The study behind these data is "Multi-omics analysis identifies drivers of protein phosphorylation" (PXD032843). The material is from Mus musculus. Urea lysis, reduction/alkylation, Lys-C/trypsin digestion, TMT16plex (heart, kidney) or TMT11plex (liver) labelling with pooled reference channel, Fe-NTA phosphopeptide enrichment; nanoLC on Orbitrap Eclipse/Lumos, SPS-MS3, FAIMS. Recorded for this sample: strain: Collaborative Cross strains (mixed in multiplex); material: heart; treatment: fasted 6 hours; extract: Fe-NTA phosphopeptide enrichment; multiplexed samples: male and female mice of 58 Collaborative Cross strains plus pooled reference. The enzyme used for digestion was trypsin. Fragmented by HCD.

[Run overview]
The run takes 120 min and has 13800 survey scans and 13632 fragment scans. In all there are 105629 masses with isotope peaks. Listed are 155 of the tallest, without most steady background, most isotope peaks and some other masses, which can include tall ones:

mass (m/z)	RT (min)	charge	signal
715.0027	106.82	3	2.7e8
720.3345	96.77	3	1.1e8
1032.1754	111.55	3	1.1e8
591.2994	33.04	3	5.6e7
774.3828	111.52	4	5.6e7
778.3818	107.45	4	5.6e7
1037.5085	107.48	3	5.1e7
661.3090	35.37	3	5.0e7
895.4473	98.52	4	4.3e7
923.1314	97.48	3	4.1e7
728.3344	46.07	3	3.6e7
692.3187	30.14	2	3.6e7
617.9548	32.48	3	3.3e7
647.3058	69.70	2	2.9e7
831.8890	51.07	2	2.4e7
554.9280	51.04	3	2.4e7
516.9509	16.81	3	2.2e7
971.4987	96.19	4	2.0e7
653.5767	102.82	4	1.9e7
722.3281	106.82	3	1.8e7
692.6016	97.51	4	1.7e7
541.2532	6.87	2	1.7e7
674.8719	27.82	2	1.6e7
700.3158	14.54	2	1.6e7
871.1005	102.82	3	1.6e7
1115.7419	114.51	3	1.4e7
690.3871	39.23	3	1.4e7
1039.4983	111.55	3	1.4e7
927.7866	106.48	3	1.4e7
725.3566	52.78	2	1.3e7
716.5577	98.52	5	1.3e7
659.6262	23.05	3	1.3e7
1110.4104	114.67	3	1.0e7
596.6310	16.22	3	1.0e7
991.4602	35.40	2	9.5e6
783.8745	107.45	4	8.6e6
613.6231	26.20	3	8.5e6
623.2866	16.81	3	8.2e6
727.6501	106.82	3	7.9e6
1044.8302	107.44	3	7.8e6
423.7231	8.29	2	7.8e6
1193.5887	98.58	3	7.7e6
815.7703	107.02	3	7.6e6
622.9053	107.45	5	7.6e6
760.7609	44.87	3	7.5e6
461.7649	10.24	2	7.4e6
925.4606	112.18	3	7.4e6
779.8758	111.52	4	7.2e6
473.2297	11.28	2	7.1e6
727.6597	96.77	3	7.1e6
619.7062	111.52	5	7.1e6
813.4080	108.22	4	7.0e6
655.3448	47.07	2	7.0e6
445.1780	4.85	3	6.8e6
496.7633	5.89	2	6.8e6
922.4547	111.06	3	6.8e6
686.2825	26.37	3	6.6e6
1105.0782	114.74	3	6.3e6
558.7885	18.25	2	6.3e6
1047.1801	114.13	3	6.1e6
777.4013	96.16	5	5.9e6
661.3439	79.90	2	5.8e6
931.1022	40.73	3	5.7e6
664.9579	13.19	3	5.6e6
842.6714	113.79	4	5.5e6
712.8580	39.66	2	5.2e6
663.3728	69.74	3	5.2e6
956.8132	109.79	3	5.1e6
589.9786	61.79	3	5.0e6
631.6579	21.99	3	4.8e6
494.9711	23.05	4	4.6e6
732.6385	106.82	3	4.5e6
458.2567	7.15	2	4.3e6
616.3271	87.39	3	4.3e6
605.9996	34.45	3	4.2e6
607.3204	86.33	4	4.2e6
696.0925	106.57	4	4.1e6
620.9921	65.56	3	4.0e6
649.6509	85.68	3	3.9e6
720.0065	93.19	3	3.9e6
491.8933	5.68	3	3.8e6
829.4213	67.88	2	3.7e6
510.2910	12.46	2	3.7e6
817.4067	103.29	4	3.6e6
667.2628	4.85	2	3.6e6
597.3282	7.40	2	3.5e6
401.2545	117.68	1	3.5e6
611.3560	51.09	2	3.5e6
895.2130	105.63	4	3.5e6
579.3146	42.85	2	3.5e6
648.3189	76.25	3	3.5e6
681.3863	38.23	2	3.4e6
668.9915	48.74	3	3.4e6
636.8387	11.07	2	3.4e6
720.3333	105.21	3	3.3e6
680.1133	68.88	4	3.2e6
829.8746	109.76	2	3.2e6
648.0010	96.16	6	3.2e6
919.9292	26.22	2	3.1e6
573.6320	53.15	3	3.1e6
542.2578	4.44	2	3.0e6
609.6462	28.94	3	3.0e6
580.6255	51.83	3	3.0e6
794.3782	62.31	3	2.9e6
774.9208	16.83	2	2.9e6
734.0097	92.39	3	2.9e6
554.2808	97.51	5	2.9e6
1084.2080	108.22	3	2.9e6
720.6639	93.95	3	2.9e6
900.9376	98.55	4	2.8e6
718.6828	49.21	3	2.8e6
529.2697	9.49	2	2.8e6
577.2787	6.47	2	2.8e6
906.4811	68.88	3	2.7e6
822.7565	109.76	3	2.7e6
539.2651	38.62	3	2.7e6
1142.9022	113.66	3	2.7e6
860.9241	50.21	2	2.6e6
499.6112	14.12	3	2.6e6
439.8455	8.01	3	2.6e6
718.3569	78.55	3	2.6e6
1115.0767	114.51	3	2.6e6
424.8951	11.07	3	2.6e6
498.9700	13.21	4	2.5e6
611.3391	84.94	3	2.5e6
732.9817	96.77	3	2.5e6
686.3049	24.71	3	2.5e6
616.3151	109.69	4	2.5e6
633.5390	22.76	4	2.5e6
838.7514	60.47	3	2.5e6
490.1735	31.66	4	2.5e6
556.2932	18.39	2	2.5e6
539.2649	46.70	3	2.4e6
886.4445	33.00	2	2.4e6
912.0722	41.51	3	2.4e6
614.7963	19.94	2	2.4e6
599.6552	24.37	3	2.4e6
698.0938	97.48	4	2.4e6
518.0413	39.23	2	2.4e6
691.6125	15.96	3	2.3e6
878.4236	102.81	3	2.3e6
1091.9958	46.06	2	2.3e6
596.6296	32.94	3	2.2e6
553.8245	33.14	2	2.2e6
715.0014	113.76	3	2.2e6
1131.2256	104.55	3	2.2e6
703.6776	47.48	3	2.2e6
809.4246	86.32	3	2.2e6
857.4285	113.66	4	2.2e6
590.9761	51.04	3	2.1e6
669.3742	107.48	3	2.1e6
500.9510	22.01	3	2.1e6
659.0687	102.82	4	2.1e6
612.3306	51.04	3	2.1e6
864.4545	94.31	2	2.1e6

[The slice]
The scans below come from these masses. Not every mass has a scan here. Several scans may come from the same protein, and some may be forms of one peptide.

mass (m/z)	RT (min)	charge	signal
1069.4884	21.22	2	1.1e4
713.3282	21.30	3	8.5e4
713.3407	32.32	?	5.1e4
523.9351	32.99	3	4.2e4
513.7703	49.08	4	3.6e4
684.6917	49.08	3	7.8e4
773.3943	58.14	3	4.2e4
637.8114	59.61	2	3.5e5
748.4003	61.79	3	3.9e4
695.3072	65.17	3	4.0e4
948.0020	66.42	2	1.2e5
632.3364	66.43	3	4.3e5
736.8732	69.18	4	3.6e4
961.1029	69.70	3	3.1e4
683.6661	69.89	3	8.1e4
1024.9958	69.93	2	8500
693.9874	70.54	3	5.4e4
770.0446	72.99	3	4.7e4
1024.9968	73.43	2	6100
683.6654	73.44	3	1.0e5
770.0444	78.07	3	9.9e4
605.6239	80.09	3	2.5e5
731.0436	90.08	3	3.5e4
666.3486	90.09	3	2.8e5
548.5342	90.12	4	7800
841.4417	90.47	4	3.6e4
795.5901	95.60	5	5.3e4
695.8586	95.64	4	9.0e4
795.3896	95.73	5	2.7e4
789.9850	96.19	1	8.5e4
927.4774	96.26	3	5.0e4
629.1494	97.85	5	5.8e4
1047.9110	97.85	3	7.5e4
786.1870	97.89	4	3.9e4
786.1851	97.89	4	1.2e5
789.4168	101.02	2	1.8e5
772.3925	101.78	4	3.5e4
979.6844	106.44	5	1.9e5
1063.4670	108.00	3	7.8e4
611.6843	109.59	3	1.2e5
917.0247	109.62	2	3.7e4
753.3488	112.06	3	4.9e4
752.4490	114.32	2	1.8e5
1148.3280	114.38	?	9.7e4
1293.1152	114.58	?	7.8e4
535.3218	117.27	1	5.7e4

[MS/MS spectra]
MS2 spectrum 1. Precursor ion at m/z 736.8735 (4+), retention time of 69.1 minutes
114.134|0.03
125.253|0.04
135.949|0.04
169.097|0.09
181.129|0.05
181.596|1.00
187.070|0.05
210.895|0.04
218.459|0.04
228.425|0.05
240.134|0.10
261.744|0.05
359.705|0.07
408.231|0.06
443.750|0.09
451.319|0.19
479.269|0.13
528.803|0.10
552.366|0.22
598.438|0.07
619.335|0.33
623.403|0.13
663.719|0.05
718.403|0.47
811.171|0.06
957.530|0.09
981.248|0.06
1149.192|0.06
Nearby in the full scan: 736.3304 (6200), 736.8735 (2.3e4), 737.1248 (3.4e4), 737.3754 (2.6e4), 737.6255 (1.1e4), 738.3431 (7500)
Assignments: 451.319 is y1 +K(+304.21), 552.366 is y2 +T, 623.403 is y3 +A, 619.335 is b3 +(+304.21)-QAD, 718.403 is b4 +V, 957.530 is b7 +PAA, 240.134 is internal PAA
Candidate peptides: {"(+304.21)-QADVPAAVTDAAATT(+79.97)PAAEDAATK(+304.21)": 0.60, "(+304.21)-QADVPAAVT(+79.97)DAAATTPAAEDAATK(+304.21)": 0.15, "(+304.21)-QADVPAAVTDAAAT(+79.97)TPAAEDAATK(+304.21)": 0.15}
These differ only in where the modification sits.

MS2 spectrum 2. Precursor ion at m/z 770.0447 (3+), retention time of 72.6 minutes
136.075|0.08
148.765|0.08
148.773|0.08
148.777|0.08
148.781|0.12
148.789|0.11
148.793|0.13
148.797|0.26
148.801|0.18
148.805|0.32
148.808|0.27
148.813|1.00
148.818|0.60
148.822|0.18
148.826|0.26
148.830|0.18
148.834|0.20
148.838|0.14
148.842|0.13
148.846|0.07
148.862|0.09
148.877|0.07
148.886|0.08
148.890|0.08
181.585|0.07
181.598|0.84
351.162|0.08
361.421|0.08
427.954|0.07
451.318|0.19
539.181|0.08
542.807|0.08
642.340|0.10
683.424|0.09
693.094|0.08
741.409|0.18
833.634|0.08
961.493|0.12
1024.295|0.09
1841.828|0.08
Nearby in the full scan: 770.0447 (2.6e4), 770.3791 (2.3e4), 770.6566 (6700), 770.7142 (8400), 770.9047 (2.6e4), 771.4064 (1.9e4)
Assignments: 451.318 is y1 +K(+304.21), 642.340 is b3 +(+304.21)-YSS, 741.409 is b4 +V, 961.493 is b6 +YG, 136.075 is imm. Y
Candidate peptides: {"(+304.21)-YSSVYGAS(+79.97)VSDEDLK(+304.21)": 0.45, "(+304.21)-YSSVYGASVS(+79.97)DEDLK(+304.21)": 0.40}
These differ only in where the modification sits.

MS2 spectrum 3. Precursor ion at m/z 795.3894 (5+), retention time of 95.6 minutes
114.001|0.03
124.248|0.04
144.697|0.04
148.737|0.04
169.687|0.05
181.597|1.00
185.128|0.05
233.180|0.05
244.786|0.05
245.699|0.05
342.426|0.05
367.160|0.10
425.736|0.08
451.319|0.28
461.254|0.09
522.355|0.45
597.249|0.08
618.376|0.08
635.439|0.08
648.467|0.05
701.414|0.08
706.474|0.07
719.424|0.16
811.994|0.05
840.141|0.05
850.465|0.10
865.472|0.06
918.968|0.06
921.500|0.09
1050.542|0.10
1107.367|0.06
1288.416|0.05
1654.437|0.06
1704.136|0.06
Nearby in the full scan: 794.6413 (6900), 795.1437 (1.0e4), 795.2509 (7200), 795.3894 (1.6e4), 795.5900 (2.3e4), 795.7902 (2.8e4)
Assignments: 451.319 is y1 +K(+304.21), 522.355 is y2 +A, 635.439 is y3 +L, 706.474 is y4 +A, 618.376 is b3 +(+304.21)-ALE, 719.424 is b4 +T, 850.465 is b5 +M, 921.500 is b6 +A, 1050.542 is b7 +E, 701.414 is b4-H2O, 367.160 is internal PGPD, 597.249 is internal PGPDTE
Candidate peptides: {"(+304.21)-ALETMAEQTTDVVHS(+79.97)PSTDTTPGPDTEAALAK(+304.21)": 0.40, "(+304.21)-ALETMAEQTTDVVHSPSTDTT(+79.97)PGPDTEAALAK(+304.21)": 0.15, "(+304.21)-ALETMAEQTTDVVHSPS(+79.97)TDTTPGPDTEAALAK(+304.21)": 0.10, "(+304.21)-ALETMAEQT(+79.97)TDVVHSPSTDTTPGPDTEAALAK(+304.21)": 0.05}
These differ only in where the modification sits.

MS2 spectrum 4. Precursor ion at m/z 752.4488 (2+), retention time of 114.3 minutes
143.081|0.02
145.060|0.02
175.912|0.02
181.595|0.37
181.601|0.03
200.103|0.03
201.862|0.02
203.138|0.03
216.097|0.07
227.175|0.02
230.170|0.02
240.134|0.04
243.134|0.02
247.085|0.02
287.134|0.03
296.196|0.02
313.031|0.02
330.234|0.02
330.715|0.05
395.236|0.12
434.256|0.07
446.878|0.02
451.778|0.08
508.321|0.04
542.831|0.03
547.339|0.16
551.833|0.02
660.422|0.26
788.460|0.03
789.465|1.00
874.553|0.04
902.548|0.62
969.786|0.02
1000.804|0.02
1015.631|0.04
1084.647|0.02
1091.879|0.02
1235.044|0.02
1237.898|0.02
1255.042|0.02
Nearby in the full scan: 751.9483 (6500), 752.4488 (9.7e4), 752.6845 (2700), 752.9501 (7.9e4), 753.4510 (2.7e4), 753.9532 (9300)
Assignments: 203.138 is y2 +AL, 434.256 is b1 +(+304.21)-E, 547.339 is b2 +L, 660.422 is b3 +I, 789.465 is b4 +E, 902.548 is b5 +I, 1015.631 is b6 +I, 1084.647 is b7-H2O, 874.553 is a5, 143.081 is internal AA, 145.060 is internal SG, 200.103 is internal GAA, 216.097 is internal SGA, 227.175 is internal LI, 243.134 is internal IE, 287.134 is internal SGAA
Candidate peptides: {"(+304.21)-ELIEIISGAAAL": 0.99}

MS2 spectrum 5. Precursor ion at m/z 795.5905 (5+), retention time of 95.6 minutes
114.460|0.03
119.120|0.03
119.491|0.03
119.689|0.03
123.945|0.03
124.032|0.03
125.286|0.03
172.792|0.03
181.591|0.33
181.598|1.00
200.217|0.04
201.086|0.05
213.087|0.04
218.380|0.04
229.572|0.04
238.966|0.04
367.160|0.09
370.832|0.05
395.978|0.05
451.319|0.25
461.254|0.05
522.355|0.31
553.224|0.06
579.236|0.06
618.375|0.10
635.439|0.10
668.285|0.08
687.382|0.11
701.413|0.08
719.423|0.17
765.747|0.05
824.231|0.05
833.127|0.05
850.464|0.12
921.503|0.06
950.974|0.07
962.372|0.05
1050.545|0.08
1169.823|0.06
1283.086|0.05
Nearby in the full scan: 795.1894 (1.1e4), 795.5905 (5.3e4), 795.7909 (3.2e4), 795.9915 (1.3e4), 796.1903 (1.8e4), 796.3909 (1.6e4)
Assignments: 451.319 is y1 +K(+304.21), 522.355 is y2 +A, 635.439 is y3 +L, 687.382 is y11(2+), 618.375 is b3 +(+304.21)-ALE, 719.423 is b4 +T, 850.464 is b5 +M, 921.503 is b6 +A, 1050.545 is b7 +E, 701.413 is b4-H2O, 367.160 is internal PGPD
Candidate peptides: {"(+304.21)-ALETMAEQTTDVVHS(+79.97)PSTDTTPGPDTEAALAK(+304.21) at M+1": 0.40, "(+304.21)-ALETMAEQTTDVVHSPSTDTT(+79.97)PGPDTEAALAK(+304.21) at M+1": 0.20, "(+304.21)-ALETMAEQTTDVVHSPS(+79.97)TDTTPGPDTEAALAK(+304.21) at M+1": 0.10, "(+304.21)-ALETMAEQT(+79.97)TDVVHSPSTDTTPGPDTEAALAK(+304.21) at M+1": 0.05}
These differ only in where the modification sits.

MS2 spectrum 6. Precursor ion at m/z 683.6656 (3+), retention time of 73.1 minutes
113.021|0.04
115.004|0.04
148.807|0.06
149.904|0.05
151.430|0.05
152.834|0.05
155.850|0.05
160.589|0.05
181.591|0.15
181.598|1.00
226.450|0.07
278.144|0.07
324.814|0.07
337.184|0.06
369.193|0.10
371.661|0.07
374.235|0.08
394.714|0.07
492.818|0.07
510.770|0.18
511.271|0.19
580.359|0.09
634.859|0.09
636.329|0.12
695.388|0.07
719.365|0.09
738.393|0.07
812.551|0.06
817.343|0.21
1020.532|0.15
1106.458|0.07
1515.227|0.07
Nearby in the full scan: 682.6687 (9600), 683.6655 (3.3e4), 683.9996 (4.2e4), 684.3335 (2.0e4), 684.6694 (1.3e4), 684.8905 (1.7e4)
Assignments: 580.359 is y2 +EK(+304.21), 695.388 is y3 +D, 1020.532 is y6 +PPM, 510.770 is y6(2+), 636.329 is b3-H3PO4, 817.343 is b4-H2O, 511.271 is y6(2+)+i
Candidate peptides: {"(+304.21)-S(+79.97)FDTPPPPMDEK(+304.21)": 0.90}

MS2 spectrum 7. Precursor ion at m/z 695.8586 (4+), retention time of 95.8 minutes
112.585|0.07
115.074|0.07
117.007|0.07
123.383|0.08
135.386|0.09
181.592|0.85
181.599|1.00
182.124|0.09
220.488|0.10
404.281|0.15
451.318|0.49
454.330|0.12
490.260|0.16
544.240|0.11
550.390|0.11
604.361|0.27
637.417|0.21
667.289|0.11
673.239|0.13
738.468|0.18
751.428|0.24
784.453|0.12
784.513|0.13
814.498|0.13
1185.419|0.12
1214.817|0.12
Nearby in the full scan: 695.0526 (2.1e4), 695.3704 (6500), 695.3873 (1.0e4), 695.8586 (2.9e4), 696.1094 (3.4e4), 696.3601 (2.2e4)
Assignments: 451.318 is y1 +K(+304.21), 550.390 is y2 +V, 637.417 is y3 +S, 738.468 is y4 +T, 404.281 is b1 +(+304.21)-V, 604.361 is b3 +AE, 751.428 is b4 +F
Candidate peptides: {"(+304.21)-VAEFNNVT(+79.97)PLSEEEVTSVK(+304.21)": 0.65, "(+304.21)-VAEFNNVTPLS(+79.97)EEEVTSVK(+304.21)": 0.20}
These differ only in where the modification sits.

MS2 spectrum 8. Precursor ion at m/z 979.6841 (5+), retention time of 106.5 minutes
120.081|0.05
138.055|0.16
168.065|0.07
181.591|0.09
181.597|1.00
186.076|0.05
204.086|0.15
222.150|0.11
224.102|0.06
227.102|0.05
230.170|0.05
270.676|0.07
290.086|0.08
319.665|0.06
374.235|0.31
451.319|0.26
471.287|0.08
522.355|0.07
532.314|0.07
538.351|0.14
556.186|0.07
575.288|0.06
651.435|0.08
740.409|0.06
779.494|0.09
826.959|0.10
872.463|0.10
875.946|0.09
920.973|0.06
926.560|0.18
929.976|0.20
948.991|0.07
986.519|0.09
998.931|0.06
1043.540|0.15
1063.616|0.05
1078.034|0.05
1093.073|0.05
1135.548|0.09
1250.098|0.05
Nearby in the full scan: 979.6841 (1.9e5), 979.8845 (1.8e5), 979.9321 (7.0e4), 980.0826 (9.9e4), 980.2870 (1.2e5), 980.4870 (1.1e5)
Assignments: 451.319 is y1 +K(+304.21), 538.351 is y2 +S, 651.435 is y3 +I, 779.494 is y4 +Q, 926.560 is y5 +F, 1063.616 is y6 +H, 532.314 is y6(2+), 740.409 is y10(2+), 872.463 is y12(2+) +TY, 929.976 is y13(2+) +D, 986.519 is y14(2+) +L, 1043.540 is y15(2+) +N, 1093.073 is y16(2+) +V, 875.946 is b10(2+), 920.973 is y13-H2O(2+), 471.287 is b2-H3PO4, 826.959 is b10-H3PO4(2+), 948.991 is b12-H3PO4(2+), 1078.034 is b14-H3PO4(2+), 1135.548 is b15-H3PO4(2+), 1250.098 is b17-H3PO4(2+), 227.102 is internal PE, 120.081 is imm. F
Candidate peptides: {"(+304.21)-S(+79.97)PPPPEEEAK(+304.21)DEEEDQTLVNLDTYTSDLHFQISK(+304.21)": 0.99}

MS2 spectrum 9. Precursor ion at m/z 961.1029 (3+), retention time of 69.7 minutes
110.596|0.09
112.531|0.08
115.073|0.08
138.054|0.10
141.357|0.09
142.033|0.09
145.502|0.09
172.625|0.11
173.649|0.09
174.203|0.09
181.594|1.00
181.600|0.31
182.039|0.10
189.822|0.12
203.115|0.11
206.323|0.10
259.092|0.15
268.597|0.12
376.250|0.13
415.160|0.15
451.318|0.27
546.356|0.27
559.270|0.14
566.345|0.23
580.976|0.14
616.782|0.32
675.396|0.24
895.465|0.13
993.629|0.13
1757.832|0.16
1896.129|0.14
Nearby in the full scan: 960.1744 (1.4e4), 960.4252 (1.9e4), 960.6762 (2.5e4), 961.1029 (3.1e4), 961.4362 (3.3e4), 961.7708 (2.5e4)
Assignments: 451.318 is y1 +K(+304.21), 566.345 is y2 +D, 895.465 is y5 +EAE, 376.250 is b1 +(+304.21)-A, 546.356 is b3 +GL, 675.396 is b4 +E
Candidate peptides: {"(+304.21)-AGLEDS(+79.97)EEDVEEAEVEAEDK(+304.21)": 0.90}

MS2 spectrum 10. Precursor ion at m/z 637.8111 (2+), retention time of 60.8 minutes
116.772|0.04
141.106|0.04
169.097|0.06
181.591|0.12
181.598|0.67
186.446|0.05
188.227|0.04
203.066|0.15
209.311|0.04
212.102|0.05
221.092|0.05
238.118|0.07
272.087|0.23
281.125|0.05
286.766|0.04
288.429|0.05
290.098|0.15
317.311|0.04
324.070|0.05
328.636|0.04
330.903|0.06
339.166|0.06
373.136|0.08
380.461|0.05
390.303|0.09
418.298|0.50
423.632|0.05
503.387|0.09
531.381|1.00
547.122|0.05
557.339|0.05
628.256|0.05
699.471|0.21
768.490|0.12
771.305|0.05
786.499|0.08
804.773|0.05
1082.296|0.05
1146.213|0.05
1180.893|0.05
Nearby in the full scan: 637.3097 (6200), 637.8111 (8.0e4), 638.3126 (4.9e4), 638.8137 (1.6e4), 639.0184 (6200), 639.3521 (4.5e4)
Assignments: 418.298 is b1 +(+304.21)-L, 531.381 is b2 +I, 699.471 is b4 +PA, 786.499 is b5 +S, 203.066 is y2-H3PO4, 290.098 is y3-H3PO4, 768.490 is b5-H2O, 390.303 is a1, 503.387 is a2, 169.097 is internal PA
Candidate peptides: {"(+304.21)-LIPASTSS(+79.97)D": 0.55, "(+304.21)-LIPASTS(+79.97)SD": 0.35, "(+304.21)-LIPAST(+79.97)SSD": 0.05}
These differ only in where the modification sits.

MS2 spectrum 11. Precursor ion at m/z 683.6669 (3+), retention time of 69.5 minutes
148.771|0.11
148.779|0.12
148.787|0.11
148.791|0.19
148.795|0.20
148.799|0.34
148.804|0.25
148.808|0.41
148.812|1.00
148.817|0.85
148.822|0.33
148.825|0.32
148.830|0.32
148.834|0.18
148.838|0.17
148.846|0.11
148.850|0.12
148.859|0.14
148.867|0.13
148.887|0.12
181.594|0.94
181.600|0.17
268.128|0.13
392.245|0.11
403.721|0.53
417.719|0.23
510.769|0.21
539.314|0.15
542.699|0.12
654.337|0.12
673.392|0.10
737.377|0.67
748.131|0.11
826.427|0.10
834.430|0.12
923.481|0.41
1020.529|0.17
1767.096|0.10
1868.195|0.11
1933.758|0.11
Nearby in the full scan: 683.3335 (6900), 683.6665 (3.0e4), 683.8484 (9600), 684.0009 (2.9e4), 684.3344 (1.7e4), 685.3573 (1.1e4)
Assignments: 826.427 is y4, 923.481 is y5 +P, 1020.529 is y6 +P, 510.769 is y6(2+), 392.245 is b1 +(+304.21)-S, 539.314 is b2 +F, 654.337 is b3 +D, 737.377 is b4-H3PO4, 834.430 is b5-H3PO4
Candidate peptides: {"(+304.21)-SFDT(+79.97)PPPPMDEK(+304.21)": 0.99}

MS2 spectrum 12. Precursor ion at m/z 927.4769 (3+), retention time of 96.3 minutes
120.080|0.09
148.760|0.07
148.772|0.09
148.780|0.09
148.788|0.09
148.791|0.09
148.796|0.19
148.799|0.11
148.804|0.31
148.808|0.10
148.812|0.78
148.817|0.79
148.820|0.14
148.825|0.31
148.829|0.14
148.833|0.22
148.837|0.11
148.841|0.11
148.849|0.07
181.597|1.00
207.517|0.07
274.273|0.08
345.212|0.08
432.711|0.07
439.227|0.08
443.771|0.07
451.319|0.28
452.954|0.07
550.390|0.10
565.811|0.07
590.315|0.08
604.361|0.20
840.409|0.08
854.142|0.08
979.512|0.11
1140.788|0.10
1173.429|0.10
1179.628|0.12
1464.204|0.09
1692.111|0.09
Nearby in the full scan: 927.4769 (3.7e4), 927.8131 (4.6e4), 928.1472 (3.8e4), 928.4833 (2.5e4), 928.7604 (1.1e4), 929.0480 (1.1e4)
Assignments: 451.319 is y1 +K(+304.21), 550.390 is y2 +V, 604.361 is b3 +(+304.21)-VAE, 979.512 is b6 +FNN, 1179.628 is b8 +VT, 120.080 is imm. F
Candidate peptides: {"(+304.21)-VAEFNNVTPLSEEEVTS(+79.97)VK(+304.21)": 0.45, "(+304.21)-VAEFNNVTPLSEEEVT(+79.97)SVK(+304.21)": 0.30, "(+304.21)-VAEFNNVTPLS(+79.97)EEEVTSVK(+304.21)": 0.15}
These differ only in where the modification sits.

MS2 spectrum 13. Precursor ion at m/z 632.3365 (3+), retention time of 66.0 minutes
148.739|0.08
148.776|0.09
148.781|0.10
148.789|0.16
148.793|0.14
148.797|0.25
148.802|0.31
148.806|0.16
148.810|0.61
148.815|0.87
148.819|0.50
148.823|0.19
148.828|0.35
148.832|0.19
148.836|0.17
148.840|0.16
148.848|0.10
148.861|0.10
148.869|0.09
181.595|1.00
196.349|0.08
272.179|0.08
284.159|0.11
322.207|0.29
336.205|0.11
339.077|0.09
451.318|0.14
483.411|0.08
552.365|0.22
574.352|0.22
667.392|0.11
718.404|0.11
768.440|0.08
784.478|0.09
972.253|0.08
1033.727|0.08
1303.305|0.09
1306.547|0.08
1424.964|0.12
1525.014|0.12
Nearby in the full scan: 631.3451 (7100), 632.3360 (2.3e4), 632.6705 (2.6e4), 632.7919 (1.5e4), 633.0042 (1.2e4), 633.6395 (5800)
Assignments: 451.318 is y1 +K(+304.21), 552.365 is y2 +T, 667.392 is y3 +D, 768.440 is y4 +T, 574.352 is b3-H3PO4, 784.478 is b5-H3PO4
Candidate peptides: {"(+304.21)-SLS(+79.97)PLSGTTDTK(+304.21)": 0.85}

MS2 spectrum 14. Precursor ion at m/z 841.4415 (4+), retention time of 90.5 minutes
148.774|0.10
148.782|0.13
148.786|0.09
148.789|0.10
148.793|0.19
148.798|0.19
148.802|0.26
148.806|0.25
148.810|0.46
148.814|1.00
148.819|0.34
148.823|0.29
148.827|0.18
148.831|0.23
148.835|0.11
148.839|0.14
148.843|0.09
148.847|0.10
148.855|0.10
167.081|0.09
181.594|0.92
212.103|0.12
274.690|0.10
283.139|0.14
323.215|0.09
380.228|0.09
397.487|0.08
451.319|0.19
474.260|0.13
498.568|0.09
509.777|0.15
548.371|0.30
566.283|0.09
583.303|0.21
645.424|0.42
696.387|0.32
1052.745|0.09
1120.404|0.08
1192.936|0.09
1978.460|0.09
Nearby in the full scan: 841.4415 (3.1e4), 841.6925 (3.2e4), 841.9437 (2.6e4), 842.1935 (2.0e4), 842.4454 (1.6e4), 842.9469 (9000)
Assignments: 451.319 is y1 +K(+304.21), 548.371 is y2 +P, 274.690 is y2(2+), 645.424 is y3 +P, 323.215 is y3(2+), 583.303 is b2 +(+304.21)-YD, 696.387 is b3 +I
Candidate peptides: {"(+304.21)-YDIPAT(+79.97)AATATSPTPNPVPSVPANPPK(+304.21)": 0.55}

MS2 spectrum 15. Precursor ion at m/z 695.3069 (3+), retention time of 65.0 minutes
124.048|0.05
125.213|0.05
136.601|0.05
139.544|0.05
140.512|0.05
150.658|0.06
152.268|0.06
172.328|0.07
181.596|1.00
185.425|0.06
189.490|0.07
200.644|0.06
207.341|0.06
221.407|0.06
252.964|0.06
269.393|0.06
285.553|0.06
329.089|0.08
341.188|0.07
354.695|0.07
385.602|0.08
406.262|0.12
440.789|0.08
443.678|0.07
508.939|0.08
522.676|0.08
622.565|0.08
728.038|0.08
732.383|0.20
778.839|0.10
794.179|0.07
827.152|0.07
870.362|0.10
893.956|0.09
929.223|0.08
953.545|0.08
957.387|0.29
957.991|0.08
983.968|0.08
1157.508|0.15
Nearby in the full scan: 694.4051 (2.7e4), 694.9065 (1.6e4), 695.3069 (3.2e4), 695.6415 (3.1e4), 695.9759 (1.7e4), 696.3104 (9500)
Assignments: 870.362 is y6, 957.387 is y7 +S, 1157.508 is y9 +SL, 406.262 is b1 +(+304.21)-T, 732.383 is b4-H3PO4
Candidate peptides: {"(+304.21)-TQS(+79.97)EPSLSC(+57.02)QEMFR": 0.85}

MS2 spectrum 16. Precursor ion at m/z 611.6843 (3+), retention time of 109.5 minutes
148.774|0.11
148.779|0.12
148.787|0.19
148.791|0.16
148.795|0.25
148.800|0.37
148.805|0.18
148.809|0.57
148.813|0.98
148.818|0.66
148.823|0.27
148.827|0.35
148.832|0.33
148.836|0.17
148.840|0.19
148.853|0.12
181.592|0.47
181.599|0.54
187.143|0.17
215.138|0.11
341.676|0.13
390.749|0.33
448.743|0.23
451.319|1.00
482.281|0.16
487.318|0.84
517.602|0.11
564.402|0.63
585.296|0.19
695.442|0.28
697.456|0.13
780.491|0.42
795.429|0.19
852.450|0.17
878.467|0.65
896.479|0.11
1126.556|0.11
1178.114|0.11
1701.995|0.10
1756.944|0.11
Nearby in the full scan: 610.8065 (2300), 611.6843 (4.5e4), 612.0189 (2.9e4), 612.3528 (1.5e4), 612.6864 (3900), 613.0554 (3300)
Assignments: 451.319 is y1 +K(+304.21), 564.402 is y2 +L, 695.442 is y3 +M, 585.296 is b2 +(+304.21)-S(+79.97)L, 795.429 is b4 +PI, 896.479 is b5 +T, 487.318 is b2-H3PO4, 697.456 is b4-H3PO4, 878.467 is b5-H2O
Candidate peptides: {"(+304.21)-S(+79.97)LPITIEMLK(+304.21)": 0.99}

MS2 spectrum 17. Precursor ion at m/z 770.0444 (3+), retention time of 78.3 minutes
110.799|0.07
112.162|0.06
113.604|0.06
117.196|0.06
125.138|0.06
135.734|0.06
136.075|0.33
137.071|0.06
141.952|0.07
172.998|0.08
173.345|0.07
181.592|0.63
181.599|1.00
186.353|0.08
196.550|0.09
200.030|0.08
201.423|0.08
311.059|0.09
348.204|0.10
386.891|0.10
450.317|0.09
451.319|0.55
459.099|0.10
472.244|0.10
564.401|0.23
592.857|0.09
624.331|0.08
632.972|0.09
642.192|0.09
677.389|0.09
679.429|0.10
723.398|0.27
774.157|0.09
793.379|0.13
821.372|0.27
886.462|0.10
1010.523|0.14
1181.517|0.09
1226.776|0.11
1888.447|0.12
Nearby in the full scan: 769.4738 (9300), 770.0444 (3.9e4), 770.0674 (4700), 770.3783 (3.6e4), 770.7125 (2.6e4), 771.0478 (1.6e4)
Assignments: 451.319 is y1 +K(+304.21), 564.401 is y2 +L, 679.429 is y3 +D, 1010.523 is y6 +SDE, 821.372 is b4, 624.331 is b3-H3PO4, 723.398 is b4-H3PO4, 886.462 is b5-H3PO4, 1181.517 is b8-H2O, 793.379 is a4, 136.075 is imm. Y
Candidate peptides: {"(+304.21)-YS(+79.97)SVYGASVSDEDLK(+304.21)": 0.55, "(+304.21)-YSS(+79.97)VYGASVSDEDLK(+304.21)": 0.45}
These differ only in where the modification sits.

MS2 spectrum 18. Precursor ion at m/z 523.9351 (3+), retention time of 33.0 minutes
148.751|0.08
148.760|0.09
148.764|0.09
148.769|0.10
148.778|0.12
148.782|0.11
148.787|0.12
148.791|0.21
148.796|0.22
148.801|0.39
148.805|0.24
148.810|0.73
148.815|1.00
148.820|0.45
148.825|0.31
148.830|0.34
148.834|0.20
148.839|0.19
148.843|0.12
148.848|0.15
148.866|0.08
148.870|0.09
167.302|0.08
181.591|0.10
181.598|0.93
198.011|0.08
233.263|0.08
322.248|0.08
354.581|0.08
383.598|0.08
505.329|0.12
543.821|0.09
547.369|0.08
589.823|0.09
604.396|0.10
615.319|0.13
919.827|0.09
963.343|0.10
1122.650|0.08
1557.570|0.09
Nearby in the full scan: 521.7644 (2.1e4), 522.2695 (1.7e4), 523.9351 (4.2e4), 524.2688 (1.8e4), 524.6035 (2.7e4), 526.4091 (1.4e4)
Assignments: 615.319 is y5, 505.329 is b2 +(+304.21)-SI, 604.396 is b3 +V
Candidate peptides: {"(+304.21)-SIVPSS(+79.97)PQSQR": 0.75, "(+304.21)-SIVPS(+79.97)SPQSQR": 0.10}
These differ only in where the modification sits.

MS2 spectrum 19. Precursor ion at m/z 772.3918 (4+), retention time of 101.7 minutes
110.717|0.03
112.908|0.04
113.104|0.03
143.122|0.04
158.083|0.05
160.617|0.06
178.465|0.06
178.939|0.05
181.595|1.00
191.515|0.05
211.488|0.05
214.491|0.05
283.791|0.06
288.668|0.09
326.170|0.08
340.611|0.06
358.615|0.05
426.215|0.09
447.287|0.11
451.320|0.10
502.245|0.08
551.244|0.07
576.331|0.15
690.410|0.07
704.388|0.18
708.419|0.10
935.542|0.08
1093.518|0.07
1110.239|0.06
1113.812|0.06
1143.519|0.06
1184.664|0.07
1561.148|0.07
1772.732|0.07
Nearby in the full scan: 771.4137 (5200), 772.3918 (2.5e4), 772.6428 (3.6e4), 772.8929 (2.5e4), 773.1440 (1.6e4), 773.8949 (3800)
Assignments: 451.320 is y1 +K(+304.21), 708.419 is y3 +EQ, 935.542 is y5 +NL, 447.287 is b2 +(+304.21)-AA, 576.331 is b3 +E, 704.388 is b4 +Q, 690.410 is y3-H2O, 326.170 is internal PID
Candidate peptides: {"(+304.21)-AAEQM(+15.99)S(+79.97)TLPIDAPSPLENLEQK(+304.21)": 0.35, "(+304.21)-AAEQM(+15.99)STLPIDAPS(+79.97)PLENLEQK(+304.21)": 0.35, "(+304.21)-AAEQM(+15.99)ST(+79.97)LPIDAPSPLENLEQK(+304.21)": 0.15}
These differ only in where the modification sits.

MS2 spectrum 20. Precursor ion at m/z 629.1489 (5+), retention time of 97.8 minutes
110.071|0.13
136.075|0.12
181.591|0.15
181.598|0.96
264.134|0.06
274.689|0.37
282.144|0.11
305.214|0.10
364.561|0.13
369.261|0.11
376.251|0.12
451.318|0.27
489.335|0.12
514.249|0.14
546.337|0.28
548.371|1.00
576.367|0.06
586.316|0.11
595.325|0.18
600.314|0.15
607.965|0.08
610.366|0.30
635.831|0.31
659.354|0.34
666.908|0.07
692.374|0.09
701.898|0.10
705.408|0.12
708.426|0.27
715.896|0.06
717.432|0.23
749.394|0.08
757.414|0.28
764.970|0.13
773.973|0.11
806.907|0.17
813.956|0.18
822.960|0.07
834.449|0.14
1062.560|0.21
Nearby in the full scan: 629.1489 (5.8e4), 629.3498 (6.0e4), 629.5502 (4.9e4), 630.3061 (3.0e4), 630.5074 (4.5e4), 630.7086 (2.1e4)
Assignments: 451.318 is y1 +K(+304.21), 548.371 is y2 +P, 274.689 is y2(2+), 369.261 is b1(2+) +(+304.21)-K(+304.21), 595.325 is b5(2+), 659.354 is b6(2+) +Q, 715.896 is b7(2+) +I, 822.960 is b9(2+) +TL, 692.374 is y10-NH3(2+), 546.337 is b5-H3PO4(2+), 586.316 is b5-H2O(2+), 610.366 is b6-H3PO4(2+), 666.908 is b7-H3PO4(2+), 717.432 is b8-H3PO4(2+), 757.414 is b8-H2O(2+), 773.973 is b9-H3PO4(2+), 813.956 is b9-H2O(2+), 514.249 is internal PTTVD, 136.075 is imm. Y, 305.214 is tag ion
Candidate peptides: {"(+304.21)-K(+304.21)LS(+79.97)GDQITLPTTVDYSSVPK(+304.21)": 0.90}

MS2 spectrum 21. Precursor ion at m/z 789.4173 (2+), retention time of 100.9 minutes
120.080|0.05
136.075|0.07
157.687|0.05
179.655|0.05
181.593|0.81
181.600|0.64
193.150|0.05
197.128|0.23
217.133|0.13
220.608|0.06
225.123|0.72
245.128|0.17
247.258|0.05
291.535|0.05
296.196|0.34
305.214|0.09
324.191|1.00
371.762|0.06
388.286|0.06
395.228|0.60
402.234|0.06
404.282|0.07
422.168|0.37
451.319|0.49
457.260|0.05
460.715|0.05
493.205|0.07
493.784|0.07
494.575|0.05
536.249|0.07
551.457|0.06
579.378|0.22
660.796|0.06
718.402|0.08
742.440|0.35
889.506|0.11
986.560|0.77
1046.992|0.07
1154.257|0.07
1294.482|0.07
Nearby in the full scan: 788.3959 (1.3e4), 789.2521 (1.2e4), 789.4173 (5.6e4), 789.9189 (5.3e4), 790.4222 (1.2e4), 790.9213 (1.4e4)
Assignments: 451.319 is y1 +K(+304.21), 579.378 is y2 +Q, 742.440 is y3 +Y, 889.506 is y4 +F, 986.560 is y5 +P, 493.784 is y5(2+), 422.168 is b3 +(+42.01)-S(+79.97)LV, 493.205 is b4 +A, 225.123 is b2-H3PO4, 324.191 is b3-H3PO4, 395.228 is b4-H3PO4, 197.128 is internal VP, 217.133 is internal PF-CO, 245.128 is internal PF, 536.249 is internal PFYQ, 120.080 is imm. F, 136.075 is imm. Y, 305.214 is tag ion
Candidate peptides: {"(+42.01)-S(+79.97)LVAVPFYQK(+304.21)": 0.99}

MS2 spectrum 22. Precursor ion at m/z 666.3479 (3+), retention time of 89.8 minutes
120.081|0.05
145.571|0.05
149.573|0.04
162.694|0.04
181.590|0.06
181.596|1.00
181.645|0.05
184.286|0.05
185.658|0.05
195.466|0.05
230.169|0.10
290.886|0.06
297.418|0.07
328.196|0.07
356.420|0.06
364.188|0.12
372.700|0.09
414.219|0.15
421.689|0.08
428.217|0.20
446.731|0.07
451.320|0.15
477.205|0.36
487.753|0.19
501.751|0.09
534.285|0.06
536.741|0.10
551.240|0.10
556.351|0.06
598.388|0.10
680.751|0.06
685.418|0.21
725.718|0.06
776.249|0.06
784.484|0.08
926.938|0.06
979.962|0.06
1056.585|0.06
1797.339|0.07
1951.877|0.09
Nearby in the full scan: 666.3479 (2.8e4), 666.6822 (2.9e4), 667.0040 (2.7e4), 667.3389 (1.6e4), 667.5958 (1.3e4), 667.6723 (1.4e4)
Assignments: 451.320 is y1 +K(+304.21), 598.388 is y2 +F, 685.418 is y3 +S, 784.484 is y4 +V, 477.205 is b5(2+), 364.188 is b4-H3PO4(2+), 428.217 is b5-H3PO4(2+), 501.751 is b6-H3PO4(2+), 120.081 is imm. F
Candidate peptides: {"(+304.21)-T(+79.97)HSDQFLVSFK(+304.21)": 0.50, "(+304.21)-THS(+79.97)DQFLVSFK(+304.21)": 0.50}
These differ only in where the modification sits.

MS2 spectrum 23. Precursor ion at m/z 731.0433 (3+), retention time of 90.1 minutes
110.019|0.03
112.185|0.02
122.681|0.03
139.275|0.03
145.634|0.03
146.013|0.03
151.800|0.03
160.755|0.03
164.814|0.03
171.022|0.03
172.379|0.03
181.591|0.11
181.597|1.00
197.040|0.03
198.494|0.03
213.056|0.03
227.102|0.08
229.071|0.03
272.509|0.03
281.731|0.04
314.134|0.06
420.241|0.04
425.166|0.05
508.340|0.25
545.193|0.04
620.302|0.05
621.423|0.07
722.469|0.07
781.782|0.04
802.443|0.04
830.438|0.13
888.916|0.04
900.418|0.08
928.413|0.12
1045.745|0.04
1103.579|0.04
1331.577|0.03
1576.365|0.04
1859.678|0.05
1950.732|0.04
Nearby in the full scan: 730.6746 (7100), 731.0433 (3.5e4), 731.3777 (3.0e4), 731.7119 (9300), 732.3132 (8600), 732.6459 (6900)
Assignments: 508.340 is y2 +GK(+304.21), 621.423 is y3 +L, 722.469 is y4 +T, 420.241 is b1 +(+304.21)-D, 928.413 is b5, 620.302 is b3-H3PO4, 830.438 is b5-H3PO4, 900.418 is a5, 314.134 is internal PES
Candidate peptides: {"(+304.21)-DMS(+79.97)PLPESEVTLGK(+304.21)": 0.90}

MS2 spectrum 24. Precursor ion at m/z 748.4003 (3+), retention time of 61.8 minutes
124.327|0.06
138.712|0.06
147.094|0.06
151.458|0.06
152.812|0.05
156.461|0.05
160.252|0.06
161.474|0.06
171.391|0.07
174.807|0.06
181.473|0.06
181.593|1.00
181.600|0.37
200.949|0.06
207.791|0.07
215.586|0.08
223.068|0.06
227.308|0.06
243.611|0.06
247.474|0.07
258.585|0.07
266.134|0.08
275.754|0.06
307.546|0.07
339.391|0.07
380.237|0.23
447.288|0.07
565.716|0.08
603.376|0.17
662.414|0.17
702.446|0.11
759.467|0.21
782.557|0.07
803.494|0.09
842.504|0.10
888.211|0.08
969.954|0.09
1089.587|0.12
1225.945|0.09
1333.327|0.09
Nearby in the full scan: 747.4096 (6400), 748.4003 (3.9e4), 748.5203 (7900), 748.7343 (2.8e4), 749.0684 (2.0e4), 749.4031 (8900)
Assignments: 662.414 is y3 +PNK(+304.21), 759.467 is y4 +P, 380.237 is y4(2+), 447.288 is b2 +(+304.21)-AA, 603.376 is b4 +VG, 702.446 is b5 +V, 803.494 is b6 +T, 1089.587 is b9 +GND, 842.504 is b7-H2O
Candidate peptides: {"(+304.21)-AAVGVTGNDITT(+79.97)PPNK(+304.21)": 0.85, "(+304.21)-AAVGVTGNDIT(+79.97)TPPNK(+304.21)": 0.05}
These differ only in where the modification sits.

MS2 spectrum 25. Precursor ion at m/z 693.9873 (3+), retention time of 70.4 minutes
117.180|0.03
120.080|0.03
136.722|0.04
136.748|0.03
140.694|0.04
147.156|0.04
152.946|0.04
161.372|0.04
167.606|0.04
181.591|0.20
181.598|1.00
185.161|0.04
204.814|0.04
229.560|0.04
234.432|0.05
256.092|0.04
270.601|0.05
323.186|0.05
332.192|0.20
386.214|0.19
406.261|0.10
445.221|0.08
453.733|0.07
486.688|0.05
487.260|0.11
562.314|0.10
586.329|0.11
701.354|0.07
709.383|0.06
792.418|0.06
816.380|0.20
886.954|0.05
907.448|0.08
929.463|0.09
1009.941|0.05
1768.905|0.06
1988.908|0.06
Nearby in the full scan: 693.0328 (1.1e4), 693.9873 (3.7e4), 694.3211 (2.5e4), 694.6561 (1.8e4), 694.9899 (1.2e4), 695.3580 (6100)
Assignments: 386.214 is y3 +PNR, 487.260 is y4 +T, 586.329 is y5 +V, 701.354 is y6 +D, 816.380 is y7 +D, 929.463 is y8 +L, 406.261 is b1 +(+304.21)-T, 562.314 is b3-H3PO4, 709.383 is b4-H3PO4, 120.080 is imm. F
Candidate peptides: {"(+304.21)-TSS(+79.97)FTDQLDDVTPNR": 0.45, "(+304.21)-TS(+79.97)SFTDQLDDVTPNR": 0.40, "(+304.21)-TSSFT(+79.97)DQLDDVTPNR": 0.10}
These differ only in where the modification sits.

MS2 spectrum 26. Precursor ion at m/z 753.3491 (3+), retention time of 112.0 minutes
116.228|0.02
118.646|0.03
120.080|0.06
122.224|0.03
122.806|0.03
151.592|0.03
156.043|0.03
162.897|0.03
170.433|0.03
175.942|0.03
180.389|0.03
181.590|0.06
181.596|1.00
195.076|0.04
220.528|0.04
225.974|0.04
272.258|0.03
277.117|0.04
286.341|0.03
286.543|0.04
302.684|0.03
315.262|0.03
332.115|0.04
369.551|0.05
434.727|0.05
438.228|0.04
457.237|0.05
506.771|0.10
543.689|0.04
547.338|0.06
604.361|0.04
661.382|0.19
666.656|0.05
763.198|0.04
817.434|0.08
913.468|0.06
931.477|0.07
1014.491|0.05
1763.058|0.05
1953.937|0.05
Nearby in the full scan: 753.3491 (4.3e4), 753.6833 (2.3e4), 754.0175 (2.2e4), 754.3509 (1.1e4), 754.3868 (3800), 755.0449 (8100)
Assignments: 547.338 is b2 +(+304.21)-LE, 604.361 is b3 +G, 661.382 is b4 +G
Candidate peptides: {"(+304.21)-LEGGS(+79.97)S(+79.97)PAPGPIVAQEER": 0.60}

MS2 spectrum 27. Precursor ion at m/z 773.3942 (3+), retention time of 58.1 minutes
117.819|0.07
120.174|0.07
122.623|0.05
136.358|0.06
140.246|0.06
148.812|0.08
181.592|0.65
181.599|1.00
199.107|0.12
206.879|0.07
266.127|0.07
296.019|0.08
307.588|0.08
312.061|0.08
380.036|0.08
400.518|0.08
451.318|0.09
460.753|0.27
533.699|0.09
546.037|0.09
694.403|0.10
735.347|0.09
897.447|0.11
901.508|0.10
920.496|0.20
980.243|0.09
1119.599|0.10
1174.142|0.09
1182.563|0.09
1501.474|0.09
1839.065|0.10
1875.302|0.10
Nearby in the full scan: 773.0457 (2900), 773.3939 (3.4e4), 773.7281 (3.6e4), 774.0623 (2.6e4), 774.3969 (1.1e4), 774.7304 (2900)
Assignments: 451.318 is y1 +K(+304.21), 694.403 is y3 +NE, 920.496 is y5 +PE, 460.753 is y5(2+), 897.447 is b6-H2O, 1182.563 is b9-H2O
Candidate peptides: {"(+304.21)-GSLS(+79.97)SVTPSPTPENEK(+304.21)": 0.25, "(+304.21)-GS(+79.97)LSSVTPSPTPENEK(+304.21)": 0.10, "(+304.21)-GSLSSVT(+79.97)PSPTPENEK(+304.21)": 0.10, "(+304.21)-GSLSS(+79.97)VTPSPTPENEK(+304.21)": 0.10}
These differ only in where the modification sits.

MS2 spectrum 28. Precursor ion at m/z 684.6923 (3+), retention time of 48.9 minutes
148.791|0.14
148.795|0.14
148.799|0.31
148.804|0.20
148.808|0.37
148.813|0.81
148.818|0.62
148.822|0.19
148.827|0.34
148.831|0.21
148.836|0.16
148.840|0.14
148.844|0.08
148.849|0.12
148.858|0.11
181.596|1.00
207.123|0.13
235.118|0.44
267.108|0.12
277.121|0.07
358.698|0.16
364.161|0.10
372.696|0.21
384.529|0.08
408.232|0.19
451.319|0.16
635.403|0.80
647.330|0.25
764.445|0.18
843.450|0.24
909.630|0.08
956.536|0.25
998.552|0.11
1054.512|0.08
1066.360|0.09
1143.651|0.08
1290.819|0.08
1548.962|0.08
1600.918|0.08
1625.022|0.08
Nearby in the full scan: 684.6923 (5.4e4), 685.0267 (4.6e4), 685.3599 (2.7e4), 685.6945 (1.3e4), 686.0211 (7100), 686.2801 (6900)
Assignments: 451.319 is y1 +K(+304.21), 635.403 is y3 +PS, 764.445 is y4 +E, 998.552 is y6 +PH, 1054.512 is b7, 647.330 is b4-H3PO4, 843.450 is b6-H3PO4, 956.536 is b7-H3PO4, 364.161 is internal PHE
Candidate peptides: {"(+304.21)-SEGS(+79.97)PVLPHEPSK(+304.21)": 0.90, "(+304.21)-S(+79.97)EGSPVLPHEPSK(+304.21)": 0.05}
These differ only in where the modification sits.

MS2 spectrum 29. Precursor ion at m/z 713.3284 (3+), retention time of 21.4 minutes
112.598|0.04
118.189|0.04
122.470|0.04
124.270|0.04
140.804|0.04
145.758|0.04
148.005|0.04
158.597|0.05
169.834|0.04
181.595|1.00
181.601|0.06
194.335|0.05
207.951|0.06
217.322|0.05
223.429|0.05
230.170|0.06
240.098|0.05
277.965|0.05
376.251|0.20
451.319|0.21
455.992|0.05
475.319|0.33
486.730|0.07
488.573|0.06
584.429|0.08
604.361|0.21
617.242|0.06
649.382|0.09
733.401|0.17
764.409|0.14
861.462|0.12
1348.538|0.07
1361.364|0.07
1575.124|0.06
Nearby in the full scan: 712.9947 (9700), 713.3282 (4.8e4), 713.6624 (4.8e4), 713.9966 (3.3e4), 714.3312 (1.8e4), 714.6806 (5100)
Assignments: 451.319 is y1 +K(+304.21), 376.251 is b1 +(+304.21)-A, 475.319 is b2 +V, 604.361 is b3 +E, 733.401 is b4 +E, 861.462 is b5 +Q, 649.382 is y3-H3PO4, 764.409 is y4-H3PO4
Candidate peptides: {"(+304.21)-AVEEQGDDQDS(+79.97)EK(+304.21)": 0.99}

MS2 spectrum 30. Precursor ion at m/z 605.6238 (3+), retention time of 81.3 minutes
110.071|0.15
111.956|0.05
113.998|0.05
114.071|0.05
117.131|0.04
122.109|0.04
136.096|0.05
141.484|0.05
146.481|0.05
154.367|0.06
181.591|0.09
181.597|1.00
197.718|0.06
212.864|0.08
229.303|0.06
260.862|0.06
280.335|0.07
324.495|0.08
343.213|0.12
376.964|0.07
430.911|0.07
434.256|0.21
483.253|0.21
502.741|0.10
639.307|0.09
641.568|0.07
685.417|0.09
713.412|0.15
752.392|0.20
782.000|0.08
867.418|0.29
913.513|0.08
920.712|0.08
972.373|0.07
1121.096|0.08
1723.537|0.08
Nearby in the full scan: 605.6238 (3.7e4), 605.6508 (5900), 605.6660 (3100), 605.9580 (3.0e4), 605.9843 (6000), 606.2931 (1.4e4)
Assignments: 639.307 is y5, 752.392 is y6 +L, 867.418 is y7 +D, 502.741 is y8(2+) +H, 434.256 is b1 +(+304.21)-E, 713.412 is b4-H3PO4, 483.253 is b6-H3PO4(2+), 110.071 is imm. H
Candidate peptides: {"(+304.21)-EPS(+79.97)LHDLTEFSR": 0.90}

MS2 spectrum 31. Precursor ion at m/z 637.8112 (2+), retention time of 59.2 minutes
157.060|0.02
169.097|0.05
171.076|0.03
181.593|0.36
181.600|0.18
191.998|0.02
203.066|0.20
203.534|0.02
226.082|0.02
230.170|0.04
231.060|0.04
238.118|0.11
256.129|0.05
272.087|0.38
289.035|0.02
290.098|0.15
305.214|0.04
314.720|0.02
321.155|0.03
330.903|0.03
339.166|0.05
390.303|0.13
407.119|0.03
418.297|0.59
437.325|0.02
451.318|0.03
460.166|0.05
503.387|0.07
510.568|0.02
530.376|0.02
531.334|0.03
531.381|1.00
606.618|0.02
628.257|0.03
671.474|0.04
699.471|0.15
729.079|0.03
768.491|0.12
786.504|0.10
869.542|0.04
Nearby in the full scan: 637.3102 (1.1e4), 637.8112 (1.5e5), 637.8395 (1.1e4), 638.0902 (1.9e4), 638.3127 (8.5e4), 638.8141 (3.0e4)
Assignments: 418.297 is b1 +(+304.21)-L, 531.381 is b2 +I, 699.471 is b4 +PA, 786.504 is b5 +S, 203.066 is y2-H3PO4, 290.098 is y3-H3PO4, 768.491 is b5-H2O, 869.542 is b6-H2O, 390.303 is a1, 503.387 is a2, 671.474 is a4, 169.097 is internal PA, 238.118 is internal PAS-H2O, 256.129 is internal PAS, 305.214 is tag ion
Candidate peptides: {"(+304.21)-LIPASTSS(+79.97)D": 0.60, "(+304.21)-LIPASTS(+79.97)SD": 0.25, "(+304.21)-LIPAST(+79.97)SSD": 0.10}
These differ only in where the modification sits.

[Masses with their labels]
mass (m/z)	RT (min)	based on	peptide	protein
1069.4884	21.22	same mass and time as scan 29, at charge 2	(+304.21)-AVEEQGDDQDS(+79.97)EK(+304.21)	Hnrnpul2
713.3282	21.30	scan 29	(+304.21)-AVEEQGDDQDS(+79.97)EK(+304.21)	Hnrnpul2
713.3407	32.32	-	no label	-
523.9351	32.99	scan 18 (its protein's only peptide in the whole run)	(+304.21)-SIVPSS(+79.97)PQSQR (site uncertain)	Stim2 (rests on one peptide)
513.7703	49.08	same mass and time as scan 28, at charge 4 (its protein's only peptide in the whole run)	(+304.21)-SEGS(+79.97)PVLPHEPSK(+304.21) (site uncertain)	Tnik (rests on one peptide)
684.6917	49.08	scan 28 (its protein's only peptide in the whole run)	(+304.21)-SEGS(+79.97)PVLPHEPSK(+304.21) (site uncertain)	Tnik (rests on one peptide)
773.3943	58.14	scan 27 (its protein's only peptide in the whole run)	(+304.21)-GSLS(+79.97)SVTPSPTPENEK(+304.21) (only a guess)	Apbb2, if the peptide is right (rests on one peptide)
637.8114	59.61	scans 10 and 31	(+304.21)-LIPASTSS(+79.97)D (site uncertain)	Myom2
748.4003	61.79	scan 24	(+304.21)-AAVGVTGNDITT(+79.97)PPNK(+304.21) (site uncertain)	Map4
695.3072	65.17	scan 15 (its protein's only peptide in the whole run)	(+304.21)-TQS(+79.97)EPSLSC(+57.02)QEMFR	Cobl (rests on one peptide)
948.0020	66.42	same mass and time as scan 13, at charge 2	(+304.21)-SLS(+79.97)PLSGTTDTK(+304.21)	Acin1
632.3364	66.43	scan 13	(+304.21)-SLS(+79.97)PLSGTTDTK(+304.21)	Acin1
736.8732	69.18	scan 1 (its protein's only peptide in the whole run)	(+304.21)-QADVPAAVTDAAATT(+79.97)PAAEDAATK(+304.21) (site uncertain)	Gap43 (rests on one peptide)
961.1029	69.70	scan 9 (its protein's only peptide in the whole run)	(+304.21)-AGLEDS(+79.97)EEDVEEAEVEAEDK(+304.21)	Tubb1 (rests on one peptide)
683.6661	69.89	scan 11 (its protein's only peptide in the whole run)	(+304.21)-SFDT(+79.97)PPPPMDEK(+304.21)	Pgam2 (rests on one peptide)
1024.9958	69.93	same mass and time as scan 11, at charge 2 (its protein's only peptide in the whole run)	(+304.21)-SFDT(+79.97)PPPPMDEK(+304.21)	Pgam2 (rests on one peptide)
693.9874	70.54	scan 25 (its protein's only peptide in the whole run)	(+304.21)-TSS(+79.97)FTDQLDDVTPNR (site uncertain)	Golga4 (rests on one peptide)
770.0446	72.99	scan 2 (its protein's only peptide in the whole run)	(+304.21)-YSSVYGAS(+79.97)VSDEDLK(+304.21) (site uncertain)	Chchd3 (rests on one peptide)
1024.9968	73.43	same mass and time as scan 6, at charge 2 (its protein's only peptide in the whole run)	(+304.21)-S(+79.97)FDTPPPPMDEK(+304.21)	Pgam2 (rests on one peptide)
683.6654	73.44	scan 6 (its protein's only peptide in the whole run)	(+304.21)-S(+79.97)FDTPPPPMDEK(+304.21)	Pgam2 (rests on one peptide)
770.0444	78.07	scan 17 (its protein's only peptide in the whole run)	(+304.21)-YS(+79.97)SVYGASVSDEDLK(+304.21) (site uncertain)	Chchd3 (rests on one peptide)
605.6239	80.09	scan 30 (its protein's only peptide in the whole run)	(+304.21)-EPS(+79.97)LHDLTEFSR	Fgf13 (or a close relative) (rests on one peptide)
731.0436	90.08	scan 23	(+304.21)-DMS(+79.97)PLPESEVTLGK(+304.21)	Map4
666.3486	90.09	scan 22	(+304.21)-T(+79.97)HSDQFLVSFK(+304.21) (site uncertain)	Atp5f1c
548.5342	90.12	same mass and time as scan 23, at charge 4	(+304.21)-DMS(+79.97)PLPESEVTLGK(+304.21)	Map4
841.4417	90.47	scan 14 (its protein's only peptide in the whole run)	(+304.21)-YDIPAT(+79.97)AATATSPTPNPVPSVPANPPK(+304.21) (uncertain)	Hcfc1, if the peptide is right (rests on one peptide)
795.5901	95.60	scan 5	(+304.21)-ALETMAEQTTDVVHS(+79.97)PSTDTTPGPDTEAALAK(+304.21) at M+1 (only a guess)	Map4, if the peptide is right
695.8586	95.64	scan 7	(+304.21)-VAEFNNVT(+79.97)PLSEEEVTSVK(+304.21) (site uncertain)	Map4
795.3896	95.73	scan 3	(+304.21)-ALETMAEQTTDVVHS(+79.97)PSTDTTPGPDTEAALAK(+304.21) (only a guess)	Map4, if the peptide is right
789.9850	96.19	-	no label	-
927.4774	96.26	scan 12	(+304.21)-VAEFNNVTPLSEEEVTS(+79.97)VK(+304.21) (site uncertain)	Map4
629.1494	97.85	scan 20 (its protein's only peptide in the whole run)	(+304.21)-K(+304.21)LS(+79.97)GDQITLPTTVDYSSVPK(+304.21)	Ebag9 (rests on one peptide)
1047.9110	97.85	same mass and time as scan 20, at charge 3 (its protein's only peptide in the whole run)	(+304.21)-K(+304.21)LS(+79.97)GDQITLPTTVDYSSVPK(+304.21)	Ebag9 (rests on one peptide)
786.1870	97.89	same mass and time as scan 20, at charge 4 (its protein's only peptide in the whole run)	(+304.21)-K(+304.21)LS(+79.97)GDQITLPTTVDYSSVPK(+304.21)	Ebag9 (rests on one peptide)
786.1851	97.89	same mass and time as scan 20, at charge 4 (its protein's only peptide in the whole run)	(+304.21)-K(+304.21)LS(+79.97)GDQITLPTTVDYSSVPK(+304.21)	Ebag9 (rests on one peptide)
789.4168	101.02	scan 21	(+42.01)-S(+79.97)LVAVPFYQK(+304.21)	Myom2
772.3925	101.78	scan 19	(+304.21)-AAEQM(+15.99)S(+79.97)TLPIDAPSPLENLEQK(+304.21) (site uncertain)	Map4
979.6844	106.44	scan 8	(+304.21)-S(+79.97)PPPPEEEAK(+304.21)DEEEDQTLVNLDTYTSDLHFQISK(+304.21)	Hnrnpul2
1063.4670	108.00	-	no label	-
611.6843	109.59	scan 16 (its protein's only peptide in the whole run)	(+304.21)-S(+79.97)LPITIEMLK(+304.21)	Phactr4 (rests on one peptide)
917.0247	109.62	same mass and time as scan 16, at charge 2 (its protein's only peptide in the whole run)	(+304.21)-S(+79.97)LPITIEMLK(+304.21)	Phactr4 (rests on one peptide)
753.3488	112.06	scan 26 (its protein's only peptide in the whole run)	(+304.21)-LEGGS(+79.97)S(+79.97)PAPGPIVAQEER (uncertain)	Pnrc1, if the peptide is right (rests on one peptide)
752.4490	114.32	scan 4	(+304.21)-ELIEIISGAAAL	Atp5f1c
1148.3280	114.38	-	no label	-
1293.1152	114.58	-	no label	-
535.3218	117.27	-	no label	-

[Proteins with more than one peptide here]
- Scans 4 and 22: 2 peptides of ATP synthase F(1) complex subunit gamma, mitochondrial (Atp5f1c, Q91VR2). These scans cover residues 144-154 and 286-297 of its 298 residues.
- Scans 7, 12, 19, 23 and 24: 4 peptides of Microtubule-associated protein 4 (Map4, P27546). These scans cover residues 473-486, 496-514, 604-625 and 647-662 of its 1125 residues. Scans 3 and 5 may belong here too.
- Scans 8 and 29: 2 peptides of Heterogeneous nuclear ribonucleoprotein U-like protein 2 (Hnrnpul2, Q00PI9). These scans cover residues 173-185 and 226-259 of its 745 residues.
- Scans 10, 21 and 31: 2 peptides of Myomesin 2 (Myom2, Q14BI5). These scans cover residues 2-11 and 1455-1463 of its 1463 residues.